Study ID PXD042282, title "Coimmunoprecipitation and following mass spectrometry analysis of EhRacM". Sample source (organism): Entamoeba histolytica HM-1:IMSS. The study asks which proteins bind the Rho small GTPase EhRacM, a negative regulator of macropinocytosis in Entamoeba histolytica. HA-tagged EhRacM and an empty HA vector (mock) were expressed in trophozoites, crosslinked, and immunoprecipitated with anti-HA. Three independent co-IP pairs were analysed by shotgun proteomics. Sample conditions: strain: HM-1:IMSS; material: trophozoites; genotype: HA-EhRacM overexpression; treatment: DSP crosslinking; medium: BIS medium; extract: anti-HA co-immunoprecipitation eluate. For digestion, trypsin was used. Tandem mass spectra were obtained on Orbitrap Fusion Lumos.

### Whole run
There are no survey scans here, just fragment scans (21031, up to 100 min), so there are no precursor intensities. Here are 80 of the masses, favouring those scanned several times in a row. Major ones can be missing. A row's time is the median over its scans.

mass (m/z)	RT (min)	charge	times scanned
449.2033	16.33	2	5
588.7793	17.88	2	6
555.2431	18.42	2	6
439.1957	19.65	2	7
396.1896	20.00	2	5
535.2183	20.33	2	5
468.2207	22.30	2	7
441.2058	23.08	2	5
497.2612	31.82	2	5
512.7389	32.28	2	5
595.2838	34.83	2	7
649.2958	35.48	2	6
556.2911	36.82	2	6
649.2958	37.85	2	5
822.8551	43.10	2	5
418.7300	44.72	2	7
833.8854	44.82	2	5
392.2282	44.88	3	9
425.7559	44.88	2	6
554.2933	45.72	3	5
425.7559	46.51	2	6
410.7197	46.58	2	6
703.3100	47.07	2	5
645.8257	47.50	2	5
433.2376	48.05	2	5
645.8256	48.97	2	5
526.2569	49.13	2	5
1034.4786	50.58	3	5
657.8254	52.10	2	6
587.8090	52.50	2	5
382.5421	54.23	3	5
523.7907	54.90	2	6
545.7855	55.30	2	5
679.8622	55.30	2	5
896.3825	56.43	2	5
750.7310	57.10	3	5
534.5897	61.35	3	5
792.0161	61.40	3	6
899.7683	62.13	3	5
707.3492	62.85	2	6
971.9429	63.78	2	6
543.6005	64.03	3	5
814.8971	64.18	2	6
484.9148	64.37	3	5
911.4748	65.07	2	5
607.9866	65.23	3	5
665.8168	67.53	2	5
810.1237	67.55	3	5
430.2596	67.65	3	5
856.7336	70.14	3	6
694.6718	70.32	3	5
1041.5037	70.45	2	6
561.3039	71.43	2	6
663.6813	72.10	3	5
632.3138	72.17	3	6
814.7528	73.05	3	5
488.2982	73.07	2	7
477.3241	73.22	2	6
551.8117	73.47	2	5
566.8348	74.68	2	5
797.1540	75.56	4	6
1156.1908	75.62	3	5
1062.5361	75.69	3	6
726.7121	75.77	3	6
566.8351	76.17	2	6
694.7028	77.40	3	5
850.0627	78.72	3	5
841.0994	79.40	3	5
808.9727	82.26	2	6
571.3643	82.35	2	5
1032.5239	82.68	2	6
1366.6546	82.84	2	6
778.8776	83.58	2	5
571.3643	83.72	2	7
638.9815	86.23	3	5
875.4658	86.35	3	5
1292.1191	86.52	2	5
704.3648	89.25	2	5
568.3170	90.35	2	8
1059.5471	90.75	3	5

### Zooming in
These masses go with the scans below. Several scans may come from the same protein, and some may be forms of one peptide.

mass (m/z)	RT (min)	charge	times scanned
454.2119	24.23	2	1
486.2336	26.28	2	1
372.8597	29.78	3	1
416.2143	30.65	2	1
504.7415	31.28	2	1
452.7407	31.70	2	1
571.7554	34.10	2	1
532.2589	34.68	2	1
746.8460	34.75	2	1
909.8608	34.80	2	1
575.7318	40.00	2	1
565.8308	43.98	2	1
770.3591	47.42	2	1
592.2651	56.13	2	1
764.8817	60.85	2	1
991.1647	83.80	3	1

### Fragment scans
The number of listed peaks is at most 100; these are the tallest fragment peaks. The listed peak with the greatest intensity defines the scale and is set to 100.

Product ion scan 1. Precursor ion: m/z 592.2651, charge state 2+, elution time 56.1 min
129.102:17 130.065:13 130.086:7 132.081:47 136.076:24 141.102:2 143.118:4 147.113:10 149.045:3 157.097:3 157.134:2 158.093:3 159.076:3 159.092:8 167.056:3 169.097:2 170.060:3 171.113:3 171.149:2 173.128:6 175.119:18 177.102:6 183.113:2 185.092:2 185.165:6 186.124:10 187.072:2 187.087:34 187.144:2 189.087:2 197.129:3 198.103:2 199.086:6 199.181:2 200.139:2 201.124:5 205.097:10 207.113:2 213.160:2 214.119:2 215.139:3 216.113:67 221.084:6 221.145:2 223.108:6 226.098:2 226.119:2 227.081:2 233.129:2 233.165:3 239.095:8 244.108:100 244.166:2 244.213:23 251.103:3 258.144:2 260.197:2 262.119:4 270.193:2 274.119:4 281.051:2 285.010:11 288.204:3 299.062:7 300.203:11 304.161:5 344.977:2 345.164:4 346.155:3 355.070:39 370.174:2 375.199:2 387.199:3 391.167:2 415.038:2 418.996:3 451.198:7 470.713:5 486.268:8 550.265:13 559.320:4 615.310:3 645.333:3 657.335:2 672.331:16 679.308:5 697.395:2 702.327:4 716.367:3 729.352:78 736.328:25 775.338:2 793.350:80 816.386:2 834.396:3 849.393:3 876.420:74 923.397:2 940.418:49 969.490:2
Top candidate: GWFGGEVM[Oxidation]ER
Estimated probability: 99%
From: Calcium-transporting ATPase (EHI_030830, C4M1F1)
Peaks accounted for: y1-NH3 = 158.093; imm. W = 159.092; y1 = 175.119; a2 = 216.113; b2-H2O = 226.098; b2 = 244.108; FGG internal = 262.119; y2 = 304.161; y3-CH4SO = 387.199; y3 = 451.198; y8^2 = 470.713; y4-CH4SO = 486.268; y4 = 550.265; y5-CH4SO = 615.310; y6-CH4SO = 672.331; y5 = 679.308; y7-CH4SO = 729.352; y6 = 736.328; y7-H2O = 775.338; y7 = 793.350; y8-CH4SO = 876.420; y8-NH3 = 923.397; y8 = 940.418

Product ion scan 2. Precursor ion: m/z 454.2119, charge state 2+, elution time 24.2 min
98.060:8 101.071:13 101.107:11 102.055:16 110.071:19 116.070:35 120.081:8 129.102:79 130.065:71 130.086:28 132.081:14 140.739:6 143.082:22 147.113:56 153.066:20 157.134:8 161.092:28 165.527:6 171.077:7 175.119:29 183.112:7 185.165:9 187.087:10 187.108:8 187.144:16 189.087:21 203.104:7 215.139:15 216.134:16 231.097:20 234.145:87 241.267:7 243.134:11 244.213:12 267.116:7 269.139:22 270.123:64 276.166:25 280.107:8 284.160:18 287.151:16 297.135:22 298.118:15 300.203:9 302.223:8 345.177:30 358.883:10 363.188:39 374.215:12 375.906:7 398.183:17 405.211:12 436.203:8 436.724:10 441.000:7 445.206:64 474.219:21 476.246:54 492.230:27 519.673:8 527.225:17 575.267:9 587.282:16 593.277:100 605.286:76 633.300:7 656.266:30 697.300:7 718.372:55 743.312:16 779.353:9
Top candidate: QWTEESK
Estimated probability: 99%
From: Calcium-transporting ATPase (EHI_030830, C4M1F1)
Peaks accounted for: a1 = 101.071; imm. K = 101.107; imm. E = 102.055; y1-H2O = 129.102; y1-NH3 = 130.086; y1 = 147.113; y2-H2O = 216.134; y2 = 234.145; a2 = 287.151; b2-H2O = 297.135; b2-NH3 = 298.118; y3-H2O = 345.177; y3 = 363.188; b3-H2O = 398.183; parent-H2O^2 = 445.206; y4-H2O = 474.219; y4 = 492.230; b4-H2O = 527.225; y5-H2O = 575.267; y5 = 593.277; b5-H2O = 656.266; y6 = 779.353

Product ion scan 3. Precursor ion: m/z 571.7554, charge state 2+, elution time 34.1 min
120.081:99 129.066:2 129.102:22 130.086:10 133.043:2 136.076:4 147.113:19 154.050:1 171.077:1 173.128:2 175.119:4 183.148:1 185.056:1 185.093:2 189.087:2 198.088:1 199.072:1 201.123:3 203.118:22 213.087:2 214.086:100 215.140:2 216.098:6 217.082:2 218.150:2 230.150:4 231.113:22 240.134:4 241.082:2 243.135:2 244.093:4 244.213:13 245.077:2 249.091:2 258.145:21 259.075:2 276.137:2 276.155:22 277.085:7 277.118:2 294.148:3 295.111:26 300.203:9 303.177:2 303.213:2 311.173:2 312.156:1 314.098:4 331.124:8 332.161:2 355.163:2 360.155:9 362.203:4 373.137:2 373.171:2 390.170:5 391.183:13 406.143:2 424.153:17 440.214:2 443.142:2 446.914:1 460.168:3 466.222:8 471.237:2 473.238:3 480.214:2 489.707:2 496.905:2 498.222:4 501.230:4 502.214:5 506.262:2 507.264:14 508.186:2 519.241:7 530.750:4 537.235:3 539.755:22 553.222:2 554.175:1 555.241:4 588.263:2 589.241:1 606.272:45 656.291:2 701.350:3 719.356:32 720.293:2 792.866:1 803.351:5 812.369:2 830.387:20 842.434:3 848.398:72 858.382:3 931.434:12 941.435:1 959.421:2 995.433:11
Top candidate: FM[Oxidation]ELSQDEK
Estimated probability: 99%
From: Calcium-transporting ATPase (EHI_030830, C4M1F1)
Peaks accounted for: imm. F = 120.081; y1-H2O = 129.102; y1-NH3 = 130.086; y1 = 147.113; LS-CO internal = 173.128; SQ-H2O internal = 198.088; LS internal = 201.123; EL-CO internal = 215.140; SQ internal = 216.098; DE-CO internal = 217.082; b2-CH4SO = 231.113; EL internal = 243.135; QD internal = 244.093; DE internal = 245.077; M[Oxidation]E-CO internal = 249.091; y2-H2O = 258.145; M[Oxidation]E-H2O internal = 259.075; y2 = 276.155; M[Oxidation]E internal = 277.085; b2 = 295.111; SQD internal = 331.124; b3-CH4SO = 360.155; QDE internal = 373.137; y3-H2O = 373.171; M[Oxidation]EL internal = 390.170; y3 = 391.183; b3-H2O = 406.143; b3 = 424.153; SQDE internal = 460.168; y8-CH4SO^2 = 466.222; b4-CH4SO = 473.238; y8-NH3^2 = 489.707; y8^2 = 498.222; y4-H2O = 501.230; y4-NH3 = 502.214; y4 = 519.241; b4 = 537.235; parent-CH4SO^2 = 539.755; y5-H2O = 588.263; y5-NH3 = 589.241; y5 = 606.272; y6-H2O = 701.350; y6 = 719.356; b7-CH4SO = 803.351; y7-H2O = 830.387; y7 = 848.398; y8-CH4SO = 931.434; y8 = 995.433

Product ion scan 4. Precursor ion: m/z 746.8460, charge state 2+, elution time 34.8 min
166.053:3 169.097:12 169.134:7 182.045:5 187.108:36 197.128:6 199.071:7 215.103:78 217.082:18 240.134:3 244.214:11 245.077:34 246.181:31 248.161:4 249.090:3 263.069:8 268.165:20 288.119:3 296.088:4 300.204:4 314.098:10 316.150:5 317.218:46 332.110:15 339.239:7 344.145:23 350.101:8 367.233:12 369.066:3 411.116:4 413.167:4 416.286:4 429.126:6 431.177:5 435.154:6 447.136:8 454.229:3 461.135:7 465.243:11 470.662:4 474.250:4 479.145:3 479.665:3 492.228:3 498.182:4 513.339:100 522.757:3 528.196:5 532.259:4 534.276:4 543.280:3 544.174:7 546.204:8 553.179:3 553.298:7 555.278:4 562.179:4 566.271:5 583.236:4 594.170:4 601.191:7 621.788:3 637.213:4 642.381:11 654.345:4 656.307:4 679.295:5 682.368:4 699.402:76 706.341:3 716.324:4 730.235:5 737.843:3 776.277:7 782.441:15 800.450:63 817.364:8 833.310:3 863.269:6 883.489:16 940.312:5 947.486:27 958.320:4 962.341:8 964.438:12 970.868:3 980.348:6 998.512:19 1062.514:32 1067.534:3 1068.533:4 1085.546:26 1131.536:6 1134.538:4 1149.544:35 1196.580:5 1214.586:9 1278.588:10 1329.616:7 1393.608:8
Top candidate: VDESDM[Oxidation]TGEPVAVK
Estimated probability: 99%
From: Calcium-transporting ATPase (EHI_030830, C4M1F1)
Peaks accounted for: PV-CO internal = 169.134; a2 = 187.108; PV internal = 197.128; ES-H2O internal = 199.071; b2 = 215.103; ES internal = 217.082; DE internal = 245.077; y2 = 246.181; M[Oxidation]T internal = 249.090; DM[Oxidation] internal = 263.069; PVA internal = 268.165; TGE internal = 288.119; DES-H2O internal = 314.098; a3 = 316.150; y3 = 317.218; DES internal = 332.110; b3 = 344.145; SDM[Oxidation] internal = 350.101; PVAV internal = 367.233; b4-H2O = 413.167; y4 = 416.286; b4 = 431.177; M[Oxidation]TGE internal = 435.154; DESD internal = 447.136; y9-H2O^2 = 465.243; y9^2 = 474.250; ESDM[Oxidation] internal = 479.145; y5 = 513.339; y10-H2O^2 = 522.757; b5-H2O = 528.196; b5 = 546.204; y11-H2O^2 = 566.271; y6 = 642.381; y7 = 699.402; parent-H2O^2 = 737.843; b7-H2O = 776.277; y8-H2O = 782.441; y8 = 800.450; y9-CH4SO = 883.489; y9 = 947.486; b9-H2O = 962.341; b9 = 980.348; y10-CH4SO = 998.512; y10 = 1062.514; y11-CH4SO = 1085.546; y11-H2O = 1131.536; y11 = 1149.544; y12-CH4SO = 1214.586; y12 = 1278.588; y13-CH4SO = 1329.616; y13 = 1393.608

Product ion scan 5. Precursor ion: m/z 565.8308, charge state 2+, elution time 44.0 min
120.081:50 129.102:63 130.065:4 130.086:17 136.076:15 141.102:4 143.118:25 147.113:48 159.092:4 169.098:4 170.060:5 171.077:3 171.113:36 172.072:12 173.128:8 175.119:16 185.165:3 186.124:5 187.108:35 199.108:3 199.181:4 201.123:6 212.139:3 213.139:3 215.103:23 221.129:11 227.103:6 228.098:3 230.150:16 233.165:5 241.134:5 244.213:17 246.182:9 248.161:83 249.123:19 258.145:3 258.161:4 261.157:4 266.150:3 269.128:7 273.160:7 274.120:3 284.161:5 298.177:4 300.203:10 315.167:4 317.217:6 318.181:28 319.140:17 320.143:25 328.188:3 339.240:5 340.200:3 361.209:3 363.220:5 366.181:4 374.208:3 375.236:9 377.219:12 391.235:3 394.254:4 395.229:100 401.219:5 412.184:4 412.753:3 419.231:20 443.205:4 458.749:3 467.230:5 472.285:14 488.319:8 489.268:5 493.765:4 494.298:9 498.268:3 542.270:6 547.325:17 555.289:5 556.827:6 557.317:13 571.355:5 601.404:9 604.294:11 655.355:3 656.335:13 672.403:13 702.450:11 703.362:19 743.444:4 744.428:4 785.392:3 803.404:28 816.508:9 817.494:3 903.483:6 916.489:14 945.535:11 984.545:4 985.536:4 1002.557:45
Top candidate: KGENTLISIR
Estimated probability: 90%
From: Calcium-transporting ATPase (EHI_030830, C4M1F1)
Peaks accounted for: b2-NH3 = 169.098; y1 = 175.119; b2 = 186.124; b3 = 315.167; y3 = 375.236; b4-NH3 = 412.184; y4 = 488.319; parent-H2O^2 = 556.827; parent-NH3^2 = 557.317; y5 = 601.404; y6 = 702.450; y8 = 945.535; y9-H2O = 984.545; y9-NH3 = 985.536; y9 = 1002.557
Looks chimeric with: DVIFTGHVDK [z=2] - y1 = 147.113; b2 = 215.103; b3 = 328.188; y3 = 361.209; y4 = 498.268; y5 = 555.289; y6 = 656.335; y7 = 803.404; y8 = 916.489

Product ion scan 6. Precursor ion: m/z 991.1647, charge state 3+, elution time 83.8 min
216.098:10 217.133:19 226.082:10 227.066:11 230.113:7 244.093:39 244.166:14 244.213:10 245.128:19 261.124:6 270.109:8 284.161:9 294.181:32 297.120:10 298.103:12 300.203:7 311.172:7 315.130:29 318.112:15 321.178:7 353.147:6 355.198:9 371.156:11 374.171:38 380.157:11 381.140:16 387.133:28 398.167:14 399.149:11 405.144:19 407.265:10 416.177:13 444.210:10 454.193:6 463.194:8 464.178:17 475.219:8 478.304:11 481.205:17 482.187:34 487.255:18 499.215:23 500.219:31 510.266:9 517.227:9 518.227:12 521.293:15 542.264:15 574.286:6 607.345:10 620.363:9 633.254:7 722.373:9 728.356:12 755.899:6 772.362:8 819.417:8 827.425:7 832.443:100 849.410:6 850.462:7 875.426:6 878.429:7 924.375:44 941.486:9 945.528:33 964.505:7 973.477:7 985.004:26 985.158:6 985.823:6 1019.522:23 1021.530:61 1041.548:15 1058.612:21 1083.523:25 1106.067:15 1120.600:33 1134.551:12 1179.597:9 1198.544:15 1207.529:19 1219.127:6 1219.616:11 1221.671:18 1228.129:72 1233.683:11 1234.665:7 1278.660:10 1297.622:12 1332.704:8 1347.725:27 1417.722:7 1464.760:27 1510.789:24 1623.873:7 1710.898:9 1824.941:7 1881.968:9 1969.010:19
Top candidate: QDATTPFEISGNSLYNLVGNKDEALFK
Estimated probability: 99%
From: Calcium-transporting ATPase (EHI_030830, C4M1F1)
Peaks accounted for: a2 = 216.098; PF-CO internal = 217.133; b2-H2O = 226.082; b2-NH3 = 227.066; b2 = 244.093; PF internal = 245.128; y2 = 294.181; b3-H2O = 297.120; b3-NH3 = 298.103; b3 = 315.130; PFE internal = 374.171; b4-H2O = 398.167; b4-NH3 = 399.149; y3 = 407.265; b4 = 416.177; KDEA internal = 444.210; TPFE internal = 475.219; y4 = 478.304; PFEI internal = 487.255; b5-H2O = 499.215; b5 = 517.227; PFEIS internal = 574.286; y5 = 607.345; y6 = 722.373; y13^2 = 755.899; y7 = 850.462; y17^2 = 941.486; y8 = 964.505; y18^2 = 985.004; parent-H2O^3 = 985.158; y9 = 1021.530; y19^2 = 1041.548; y20^2 = 1106.067; y10 = 1120.600; y21^2 = 1179.597; y22-H2O^2 = 1219.127; y22-NH3^2 = 1219.616; y22^2 = 1228.129; y11 = 1233.683; y23^2 = 1278.660; y12 = 1347.725; y13 = 1510.789; y14 = 1623.873; y15 = 1710.898; y16 = 1824.941; y17 = 1881.968; y18 = 1969.010

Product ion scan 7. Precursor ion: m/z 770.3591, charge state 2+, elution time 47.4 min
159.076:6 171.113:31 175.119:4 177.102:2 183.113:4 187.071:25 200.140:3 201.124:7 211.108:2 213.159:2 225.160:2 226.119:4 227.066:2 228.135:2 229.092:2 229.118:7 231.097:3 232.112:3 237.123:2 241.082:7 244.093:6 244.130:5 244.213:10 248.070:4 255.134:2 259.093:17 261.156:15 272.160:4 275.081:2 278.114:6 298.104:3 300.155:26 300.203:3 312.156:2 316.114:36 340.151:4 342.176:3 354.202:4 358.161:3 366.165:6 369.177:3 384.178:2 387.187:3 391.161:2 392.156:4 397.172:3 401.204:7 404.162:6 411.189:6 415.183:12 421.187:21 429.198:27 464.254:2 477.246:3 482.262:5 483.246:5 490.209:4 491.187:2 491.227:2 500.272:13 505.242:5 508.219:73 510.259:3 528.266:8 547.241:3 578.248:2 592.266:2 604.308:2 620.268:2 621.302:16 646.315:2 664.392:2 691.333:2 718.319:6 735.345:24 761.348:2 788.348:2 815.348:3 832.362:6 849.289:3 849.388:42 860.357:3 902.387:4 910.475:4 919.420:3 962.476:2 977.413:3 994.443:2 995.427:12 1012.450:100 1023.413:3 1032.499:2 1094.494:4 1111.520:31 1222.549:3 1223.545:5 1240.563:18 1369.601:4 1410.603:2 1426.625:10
Top candidate: LGEEVYNNISC[Carbamidomethyl]NK
Estimated probability: 99%
From: Calcium-transporting ATPase (EHI_030830, C4M1F1)
Peaks accounted for: GE-CO internal = 159.076; b2 = 171.113; IS-H2O internal = 183.113; GE internal = 187.071; NI-CO internal = 200.140; IS internal = 201.124; EV-H2O internal = 211.108; NI internal = 228.135; NN internal = 229.092; EV internal = 229.118; EE-CO internal = 231.097; EE-H2O internal = 241.082; y2-NH3 = 244.130; SC[Carbamidomethyl] internal = 248.070; EE internal = 259.093; y2 = 261.156; a3 = 272.160; C[Carbamidomethyl]N internal = 275.081; YN internal = 278.114; GEE-H2O internal = 298.104; b3 = 300.155; GEE internal = 316.114; EEV-H2O internal = 340.151; NNI internal = 342.176; EEV internal = 358.161; YNN internal = 392.156; a4 = 401.204; y3-NH3 = 404.162; b4-H2O = 411.189; GEEV internal = 415.183; y3 = 421.187; b4 = 429.198; y4-H2O = 490.209; y4-NH3 = 491.187; VYNN internal = 491.227; a5 = 500.272; YNNI internal = 505.242; y4 = 508.219; b5-H2O = 510.259; b5 = 528.266; y5 = 621.302; b6 = 691.333; y6-NH3 = 718.319; y6 = 735.345; parent-H2O^2 = 761.348; b7-NH3 = 788.348; y7-NH3 = 832.362; y7 = 849.388; b8-NH3 = 902.387; b8 = 919.420; y8-H2O = 994.443; y8-NH3 = 995.427; y8 = 1012.450; b9 = 1032.499; y9-NH3 = 1094.494; y9 = 1111.520; y10-H2O = 1222.549; y10-NH3 = 1223.545; y10 = 1240.563; y11 = 1369.601; y12 = 1426.625

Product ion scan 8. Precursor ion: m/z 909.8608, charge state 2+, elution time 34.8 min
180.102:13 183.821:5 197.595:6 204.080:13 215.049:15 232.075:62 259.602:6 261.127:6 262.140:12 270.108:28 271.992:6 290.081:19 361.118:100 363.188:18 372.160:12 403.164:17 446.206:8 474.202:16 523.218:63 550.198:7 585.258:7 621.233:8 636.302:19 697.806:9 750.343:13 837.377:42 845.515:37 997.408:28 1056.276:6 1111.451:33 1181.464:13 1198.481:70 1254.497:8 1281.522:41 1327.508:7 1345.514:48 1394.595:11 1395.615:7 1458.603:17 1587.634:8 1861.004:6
Top candidate: AC[Carbamidomethyl]EIM[Oxidation]SNC[Carbamidomethyl]SNIC[Carbamidomethyl]TDK
Estimated probability: 99%
From: Calcium-transporting ATPase (EHI_030830, C4M1F1)
Peaks accounted for: a2 = 204.080; b2 = 232.075; IM[Oxidation] internal = 261.127; y2 = 262.140; C[Carbamidomethyl]E internal = 290.081; b3 = 361.118; y3 = 363.188; C[Carbamidomethyl]EI internal = 403.164; a4 = 446.206; b4 = 474.202; y4 = 523.218; C[Carbamidomethyl]EIM[Oxidation] internal = 550.198; b5 = 621.233; y5 = 636.302; y6 = 750.343; y7 = 837.377; y8 = 997.408; y9 = 1111.451; y10-NH3 = 1181.464; y10 = 1198.481; y11-CH4SO = 1281.522; y11-H2O = 1327.508; y11 = 1345.514; y12-CH4SO = 1394.595; y12 = 1458.603; y13 = 1587.634

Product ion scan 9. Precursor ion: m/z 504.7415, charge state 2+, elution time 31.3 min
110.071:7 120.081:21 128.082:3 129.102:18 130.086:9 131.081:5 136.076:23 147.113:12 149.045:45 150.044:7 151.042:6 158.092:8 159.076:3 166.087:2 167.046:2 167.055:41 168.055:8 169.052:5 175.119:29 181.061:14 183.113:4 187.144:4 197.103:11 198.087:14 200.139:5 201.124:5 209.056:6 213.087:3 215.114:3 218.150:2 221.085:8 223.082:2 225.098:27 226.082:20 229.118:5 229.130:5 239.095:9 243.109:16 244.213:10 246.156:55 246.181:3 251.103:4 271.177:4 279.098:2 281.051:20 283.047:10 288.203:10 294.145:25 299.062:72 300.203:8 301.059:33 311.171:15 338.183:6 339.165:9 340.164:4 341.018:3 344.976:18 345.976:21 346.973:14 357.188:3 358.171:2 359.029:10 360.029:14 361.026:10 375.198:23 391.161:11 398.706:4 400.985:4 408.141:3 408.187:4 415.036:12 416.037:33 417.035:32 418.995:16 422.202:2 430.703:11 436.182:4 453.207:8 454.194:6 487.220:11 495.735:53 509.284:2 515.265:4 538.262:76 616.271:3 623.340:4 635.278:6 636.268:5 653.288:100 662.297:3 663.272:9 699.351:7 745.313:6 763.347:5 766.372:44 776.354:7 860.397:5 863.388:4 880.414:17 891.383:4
Top candidate: QNIDYEAR
Estimated probability: 99%
From: Calcium-transporting ATPase (EHI_030830, C4M1F1)
Peaks accounted for: imm. Y = 136.076; y1-NH3 = 158.092; y1 = 175.119; ID-CO internal = 201.124; a2 = 215.114; b2-H2O = 225.098; b2-NH3 = 226.082; ID internal = 229.118; y2-NH3 = 229.130; b2 = 243.109; y2 = 246.156; DY-CO internal = 251.103; DY internal = 279.098; b3-H2O = 338.183; b3-NH3 = 339.165; y3-H2O = 357.188; y3-NH3 = 358.171; y3 = 375.198; DYE internal = 408.141; b4-H2O = 453.207; b4-NH3 = 454.194; parent-H2O^2 = 495.735; y4 = 538.262; b5-H2O = 616.271; y5-H2O = 635.278; y5-NH3 = 636.268; y5 = 653.288; b6-H2O = 745.313; y6 = 766.372; y7-NH3 = 863.388; y7 = 880.414

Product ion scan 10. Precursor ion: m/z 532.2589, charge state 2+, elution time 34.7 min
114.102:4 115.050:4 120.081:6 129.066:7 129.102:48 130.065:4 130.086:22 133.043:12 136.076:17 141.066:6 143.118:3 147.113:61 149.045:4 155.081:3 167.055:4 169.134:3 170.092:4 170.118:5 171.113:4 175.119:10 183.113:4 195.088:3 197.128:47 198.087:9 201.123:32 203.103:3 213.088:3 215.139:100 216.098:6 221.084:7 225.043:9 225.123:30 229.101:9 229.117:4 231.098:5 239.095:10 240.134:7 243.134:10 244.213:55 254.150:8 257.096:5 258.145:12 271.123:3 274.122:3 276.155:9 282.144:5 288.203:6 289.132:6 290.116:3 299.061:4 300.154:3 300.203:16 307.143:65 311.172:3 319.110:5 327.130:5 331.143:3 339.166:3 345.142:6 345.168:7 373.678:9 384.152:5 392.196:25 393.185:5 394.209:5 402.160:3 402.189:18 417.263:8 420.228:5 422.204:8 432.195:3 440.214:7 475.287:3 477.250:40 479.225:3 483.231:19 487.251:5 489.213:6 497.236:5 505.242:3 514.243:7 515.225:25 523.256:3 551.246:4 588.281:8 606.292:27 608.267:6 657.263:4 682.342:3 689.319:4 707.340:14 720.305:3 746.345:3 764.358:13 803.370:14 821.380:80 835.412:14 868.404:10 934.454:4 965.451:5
Top candidate: ELGGTEGIC[Carbamidomethyl]K
Estimated probability: 99%
From: Calcium-transporting ATPase (EHI_030830, C4M1F1)
Peaks accounted for: GG internal = 115.050; y1-H2O = 129.102; y1-NH3 = 130.086; imm. C(cam) = 133.043; LG-CO internal = 143.118; y1 = 147.113; LG internal = 171.113; GGT-H2O internal = 198.087; TE-CO internal = 203.103; TE-H2O internal = 213.088; a2 = 215.139; GGT internal = 216.098; b2-H2O = 225.123; TE internal = 231.098; b2 = 243.134; IC[Carbamidomethyl] internal = 274.122; b3-H2O = 282.144; y2-H2O = 289.132; y2-NH3 = 290.116; b3 = 300.154; y2 = 307.143; GIC[Carbamidomethyl] internal = 331.143; b4-H2O = 339.166; GGTE internal = 345.142; y6-H2O^2 = 345.168; y7-H2O^2 = 373.678; y8-H2O^2 = 402.189; y3 = 420.228; b5-H2O = 440.214; y4 = 477.250; parent-H2O^2 = 523.256; y5-H2O = 588.281; y5 = 606.292; y6 = 707.340; y7-H2O = 746.345; y7 = 764.358; y8-H2O = 803.370; y8 = 821.380

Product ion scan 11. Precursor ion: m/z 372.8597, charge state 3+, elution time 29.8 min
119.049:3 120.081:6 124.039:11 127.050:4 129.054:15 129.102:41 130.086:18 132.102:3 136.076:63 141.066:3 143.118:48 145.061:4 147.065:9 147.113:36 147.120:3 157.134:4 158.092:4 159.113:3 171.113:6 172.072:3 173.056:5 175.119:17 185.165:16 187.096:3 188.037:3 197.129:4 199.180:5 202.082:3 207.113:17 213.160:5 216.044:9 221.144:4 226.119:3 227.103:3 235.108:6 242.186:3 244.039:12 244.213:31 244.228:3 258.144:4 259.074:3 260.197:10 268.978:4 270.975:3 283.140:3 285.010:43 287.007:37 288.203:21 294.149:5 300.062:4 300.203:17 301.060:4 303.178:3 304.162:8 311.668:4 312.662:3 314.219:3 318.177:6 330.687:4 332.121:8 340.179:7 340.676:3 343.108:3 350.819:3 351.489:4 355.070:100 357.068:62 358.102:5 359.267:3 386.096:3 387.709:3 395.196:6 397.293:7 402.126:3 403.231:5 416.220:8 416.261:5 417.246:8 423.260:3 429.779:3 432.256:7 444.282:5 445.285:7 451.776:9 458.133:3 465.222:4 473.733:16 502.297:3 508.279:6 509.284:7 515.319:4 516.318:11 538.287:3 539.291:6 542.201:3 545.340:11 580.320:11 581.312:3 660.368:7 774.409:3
Top candidate: GLDGNDLKER
Estimated probability: 90%
From: Calcium-transporting ATPase (EHI_030830, C4M1F1)
Peaks accounted for: a2 = 143.118; y1-NH3 = 158.092; b2 = 171.113; y1 = 175.119; a3 = 258.144; y2 = 304.162; y5^2 = 330.687; y6^2 = 387.709; y7^2 = 416.220; y3 = 432.256; y8-NH3^2 = 465.222; y8^2 = 473.733; y4 = 545.340; y5 = 660.368; y6 = 774.409

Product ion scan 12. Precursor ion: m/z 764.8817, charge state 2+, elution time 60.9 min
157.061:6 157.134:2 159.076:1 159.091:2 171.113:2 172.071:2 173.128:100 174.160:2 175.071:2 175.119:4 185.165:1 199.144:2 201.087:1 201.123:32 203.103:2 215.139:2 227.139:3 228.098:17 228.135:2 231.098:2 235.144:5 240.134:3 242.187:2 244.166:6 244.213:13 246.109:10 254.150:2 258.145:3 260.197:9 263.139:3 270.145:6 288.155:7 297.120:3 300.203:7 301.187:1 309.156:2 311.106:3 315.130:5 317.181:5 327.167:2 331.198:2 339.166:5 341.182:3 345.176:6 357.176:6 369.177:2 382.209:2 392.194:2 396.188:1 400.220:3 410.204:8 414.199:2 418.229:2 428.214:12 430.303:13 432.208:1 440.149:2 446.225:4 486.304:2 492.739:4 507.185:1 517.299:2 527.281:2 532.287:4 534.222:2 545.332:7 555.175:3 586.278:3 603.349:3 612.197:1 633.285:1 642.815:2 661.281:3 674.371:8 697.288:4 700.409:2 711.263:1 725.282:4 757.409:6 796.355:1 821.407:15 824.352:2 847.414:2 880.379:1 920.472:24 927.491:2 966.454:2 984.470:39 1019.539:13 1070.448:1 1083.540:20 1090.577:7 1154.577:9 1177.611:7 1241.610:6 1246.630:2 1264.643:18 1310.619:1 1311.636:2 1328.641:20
Top candidate: SISSAVYM[Oxidation]EDGILK
Estimated probability: 99%
From: Calcium-transporting ATPase (EHI_030830, C4M1F1)
Peaks accounted for: SS-H2O internal = 157.061; SA internal = 159.076; AV internal = 171.113; a2 = 173.128; SS internal = 175.071; b2 = 201.123; SSA-H2O internal = 228.098; VY-CO internal = 235.144; SAV-H2O internal = 240.134; y2-H2O = 242.187; SSA internal = 246.109; SAV internal = 258.145; y2 = 260.197; VY internal = 263.139; b3-H2O = 270.145; b3 = 288.155; YM[Oxidation] internal = 311.106; SSAV internal = 345.176; b4-H2O = 357.176; a5 = 418.229; b5-H2O = 428.214; y4 = 430.303; YM[Oxidation]E internal = 440.149; b5 = 446.225; y8^2 = 492.739; b6-H2O = 527.281; y5 = 545.332; YM[Oxidation]ED internal = 555.175; y6 = 674.371; y7-CH4SO = 757.409; y7 = 821.407; y8-CH4SO = 920.472; y8-H2O = 966.454; y8 = 984.470; y9-CH4SO = 1019.539; y9 = 1083.540; y10-CH4SO = 1090.577; y10 = 1154.577; y11-CH4SO = 1177.611; y11 = 1241.610; y12-CH4SO = 1264.643; y12-H2O = 1310.619; y12 = 1328.641

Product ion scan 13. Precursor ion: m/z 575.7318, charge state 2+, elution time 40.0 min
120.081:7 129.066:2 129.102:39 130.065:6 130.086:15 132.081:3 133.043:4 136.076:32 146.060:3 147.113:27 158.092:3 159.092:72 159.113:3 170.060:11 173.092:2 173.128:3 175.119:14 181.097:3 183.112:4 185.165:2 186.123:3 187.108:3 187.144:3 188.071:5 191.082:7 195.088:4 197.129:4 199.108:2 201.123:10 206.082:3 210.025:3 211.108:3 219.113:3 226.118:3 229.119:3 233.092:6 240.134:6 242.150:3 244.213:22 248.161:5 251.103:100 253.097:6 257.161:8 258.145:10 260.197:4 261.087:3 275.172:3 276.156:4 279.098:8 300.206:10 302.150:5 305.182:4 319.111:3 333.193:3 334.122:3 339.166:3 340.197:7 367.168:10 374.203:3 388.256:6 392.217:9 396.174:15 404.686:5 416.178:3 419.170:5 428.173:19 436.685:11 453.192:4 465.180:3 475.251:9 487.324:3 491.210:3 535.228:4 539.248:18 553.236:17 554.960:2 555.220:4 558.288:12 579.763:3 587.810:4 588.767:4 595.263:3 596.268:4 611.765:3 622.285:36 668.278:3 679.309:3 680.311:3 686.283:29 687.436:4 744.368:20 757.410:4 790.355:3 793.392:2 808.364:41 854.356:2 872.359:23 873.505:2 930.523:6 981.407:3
Top candidate: DYWM[Oxidation]M[Oxidation]SGTK
Estimated probability: 99%
From: Calcium-transporting ATPase (EHI_030830, C4M1F1)
Peaks accounted for: y1-H2O = 129.102; y1-NH3 = 130.086; imm. Y = 136.076; y1 = 147.113; imm. W = 159.092; y2 = 248.161; a2 = 251.103; b2-H2O = 261.087; b2 = 279.098; y3 = 305.182; WM[Oxidation] internal = 334.122; y4-H2O = 374.203; y4 = 392.217; y7-CH4SO^2 = 404.686; y7-NH3^2 = 428.173; y7^2 = 436.685; b3 = 465.180; y5-CH4SO = 475.251; y5 = 539.248; y6-CH4SO = 622.285; y6-H2O = 668.278; y6 = 686.283; y7-CH4SO = 808.364; y7-H2O = 854.356; y7 = 872.359

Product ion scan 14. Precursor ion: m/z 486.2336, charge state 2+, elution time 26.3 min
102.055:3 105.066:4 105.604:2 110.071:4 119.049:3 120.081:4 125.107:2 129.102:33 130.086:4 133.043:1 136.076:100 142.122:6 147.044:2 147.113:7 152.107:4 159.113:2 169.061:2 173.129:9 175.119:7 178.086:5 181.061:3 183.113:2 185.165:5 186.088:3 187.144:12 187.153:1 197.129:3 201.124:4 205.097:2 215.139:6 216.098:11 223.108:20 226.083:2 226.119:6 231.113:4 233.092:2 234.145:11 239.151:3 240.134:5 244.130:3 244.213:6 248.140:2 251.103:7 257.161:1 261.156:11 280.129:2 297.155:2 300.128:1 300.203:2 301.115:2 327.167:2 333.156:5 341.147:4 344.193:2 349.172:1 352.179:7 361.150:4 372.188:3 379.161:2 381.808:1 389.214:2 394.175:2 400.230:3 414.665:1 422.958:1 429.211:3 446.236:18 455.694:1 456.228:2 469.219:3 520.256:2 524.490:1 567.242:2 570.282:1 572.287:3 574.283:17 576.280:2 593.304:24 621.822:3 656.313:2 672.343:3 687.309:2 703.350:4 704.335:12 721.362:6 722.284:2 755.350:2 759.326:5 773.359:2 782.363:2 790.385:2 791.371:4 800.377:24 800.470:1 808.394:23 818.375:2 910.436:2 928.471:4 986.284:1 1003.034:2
Top candidate: YSQFGQNK
Estimated probability: 99%
From: Calcium-transporting ATPase (EHI_030830, C4M1F1)
Peaks accounted for: imm. F = 120.081; y1-H2O = 129.102; y1-NH3 = 130.086; imm. Y = 136.076; y1 = 147.113; GQ internal = 186.088; FG internal = 205.097; SQ internal = 216.098; a2 = 223.108; b2-H2O = 233.092; y2-NH3 = 244.130; b2 = 251.103; y2 = 261.156; y5^2 = 297.155; GQN internal = 300.128; QFG internal = 333.156; b3-H2O = 361.150; y3-NH3 = 372.188; b3 = 379.161; y3 = 389.214; y4-NH3 = 429.211; y4 = 446.236; y5-NH3 = 576.280; y5 = 593.304; y6-NH3 = 704.335; y6 = 721.362; y7-H2O = 790.385; y7-NH3 = 791.371; y7 = 808.394
Looks chimeric with: LTVSQKPEPQDSK [z=3] - b2 = 215.139; y2 = 234.145; y3 = 349.172; y5 = 574.283; y7 = 800.377; y8 = 928.471

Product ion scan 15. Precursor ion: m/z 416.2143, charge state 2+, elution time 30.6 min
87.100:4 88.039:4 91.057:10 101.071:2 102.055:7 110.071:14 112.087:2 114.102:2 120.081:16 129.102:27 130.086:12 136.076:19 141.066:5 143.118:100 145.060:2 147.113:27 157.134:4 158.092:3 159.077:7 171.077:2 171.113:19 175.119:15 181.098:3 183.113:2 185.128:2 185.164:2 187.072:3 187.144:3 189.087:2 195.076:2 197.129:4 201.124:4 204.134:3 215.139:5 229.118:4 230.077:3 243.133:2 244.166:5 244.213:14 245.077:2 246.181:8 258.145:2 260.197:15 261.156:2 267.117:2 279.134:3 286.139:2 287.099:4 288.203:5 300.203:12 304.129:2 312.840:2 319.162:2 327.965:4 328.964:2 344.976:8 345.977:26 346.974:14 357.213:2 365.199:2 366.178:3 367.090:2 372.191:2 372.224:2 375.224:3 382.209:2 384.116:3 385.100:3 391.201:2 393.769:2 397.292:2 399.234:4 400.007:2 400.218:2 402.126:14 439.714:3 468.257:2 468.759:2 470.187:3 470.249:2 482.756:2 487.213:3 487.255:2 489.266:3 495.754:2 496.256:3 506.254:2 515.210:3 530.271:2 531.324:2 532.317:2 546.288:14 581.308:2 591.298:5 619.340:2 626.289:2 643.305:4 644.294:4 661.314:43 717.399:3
Compared with scan 11, this peptide measures about 285.14 Da lighter. Shared peaks include that scan's b2. Shifted by that mass: scan 11's y3 to 147.113 (y1 here), y4 to 260.197 (y2 here), y5 to 375.224 (y3 here), y6 to 489.266 (y4 here).
Top candidate: GLDGNDLK
Estimated probability: 99%
From: Calcium-transporting ATPase (EHI_030830, C4M1F1)
Peaks accounted for: imm. D = 88.039; y1-H2O = 129.102; y1-NH3 = 130.086; a2 = 143.118; y1 = 147.113; b2 = 171.113; a3 = 258.145; y2 = 260.197; b3 = 286.139; DGN internal = 287.099; y3-H2O = 357.213; y3 = 375.224; DGND internal = 402.126; y4 = 489.266; y5 = 546.288; y6-H2O = 643.305; y6-NH3 = 644.294; y6 = 661.314

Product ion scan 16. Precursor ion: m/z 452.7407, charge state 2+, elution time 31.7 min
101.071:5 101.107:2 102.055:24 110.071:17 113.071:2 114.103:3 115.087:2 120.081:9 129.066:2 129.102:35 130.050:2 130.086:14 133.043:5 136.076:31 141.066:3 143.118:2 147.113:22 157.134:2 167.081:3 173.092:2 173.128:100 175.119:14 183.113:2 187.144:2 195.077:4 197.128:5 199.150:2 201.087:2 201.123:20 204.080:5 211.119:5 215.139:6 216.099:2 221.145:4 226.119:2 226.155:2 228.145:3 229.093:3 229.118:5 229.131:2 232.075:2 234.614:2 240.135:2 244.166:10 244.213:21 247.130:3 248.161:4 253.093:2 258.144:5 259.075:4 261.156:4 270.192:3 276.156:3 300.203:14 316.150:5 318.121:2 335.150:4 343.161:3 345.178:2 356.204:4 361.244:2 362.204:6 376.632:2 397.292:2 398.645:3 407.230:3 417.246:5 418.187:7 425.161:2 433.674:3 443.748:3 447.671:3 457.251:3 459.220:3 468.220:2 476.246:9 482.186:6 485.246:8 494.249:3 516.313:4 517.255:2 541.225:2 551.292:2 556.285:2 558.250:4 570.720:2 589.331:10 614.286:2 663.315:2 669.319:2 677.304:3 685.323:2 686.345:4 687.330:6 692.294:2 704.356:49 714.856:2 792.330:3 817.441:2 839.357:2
Top candidate: SLDLNNTK
Estimated probability: 99%
From: Calcium-transporting ATPase (EHI_030830, C4M1F1)
Peaks accounted for: imm. K = 101.107; y1-H2O = 129.102; y1-NH3 = 130.086; y1 = 147.113; a2 = 173.128; b2-H2O = 183.113; b2 = 201.123; y2 = 248.161; b3 = 316.150; DLN internal = 343.161; y3-NH3 = 345.178; y3 = 362.204; y4-NH3 = 459.220; y4 = 476.246; y5 = 589.331; y6-H2O = 686.345; y6-NH3 = 687.330; y6 = 704.356; y7 = 817.441

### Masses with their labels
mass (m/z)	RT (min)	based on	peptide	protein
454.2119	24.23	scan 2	QWTEESK	Calcium-transporting ATPase (C4M1F1)
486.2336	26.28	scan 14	YSQFGQNK	Calcium-transporting ATPase (C4M1F1)
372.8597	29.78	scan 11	GLDGNDLKER	Calcium-transporting ATPase (C4M1F1)
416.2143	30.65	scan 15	GLDGNDLK	Calcium-transporting ATPase (C4M1F1)
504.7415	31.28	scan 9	QNIDYEAR	Calcium-transporting ATPase (C4M1F1)
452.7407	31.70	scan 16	SLDLNNTK	Calcium-transporting ATPase (C4M1F1)
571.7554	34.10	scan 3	FM[Oxidation]ELSQDEK	Calcium-transporting ATPase (C4M1F1)
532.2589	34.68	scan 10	ELGGTEGIC[Carbamidomethyl]K	Calcium-transporting ATPase (C4M1F1)
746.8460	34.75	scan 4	VDESDM[Oxidation]TGEPVAVK	Calcium-transporting ATPase (C4M1F1)
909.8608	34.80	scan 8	AC[Carbamidomethyl]EIM[Oxidation]SNC[Carbamidomethyl]SNIC[Carbamidomethyl]TDK	Calcium-transporting ATPase (C4M1F1)
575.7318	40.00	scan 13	DYWM[Oxidation]M[Oxidation]SGTK	Calcium-transporting ATPase (C4M1F1)
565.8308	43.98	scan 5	KGENTLISIR	Calcium-transporting ATPase (C4M1F1)
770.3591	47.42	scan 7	LGEEVYNNISC[Carbamidomethyl]NK	Calcium-transporting ATPase (C4M1F1)
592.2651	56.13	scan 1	GWFGGEVM[Oxidation]ER	Calcium-transporting ATPase (C4M1F1)
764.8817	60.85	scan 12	SISSAVYM[Oxidation]EDGILK	Calcium-transporting ATPase (C4M1F1)
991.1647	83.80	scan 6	QDATTPFEISGNSLYNLVGNKDEALFK	Calcium-transporting ATPase (C4M1F1)

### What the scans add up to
- Scans 1, 2, 3, 4, 5, 6, 7, 8, 9, 10, 11, 12, 13, 14, 15 and 16: 16 peptides of Calcium-transporting ATPase (EHI_030830, C4M1F1). These scans cover residues 19-55, 64-81, 164-172, 181-190, 220-233, 238-246, 332-338, 402-416, 430-439, 442-476 and 493-500 of its 1026 residues.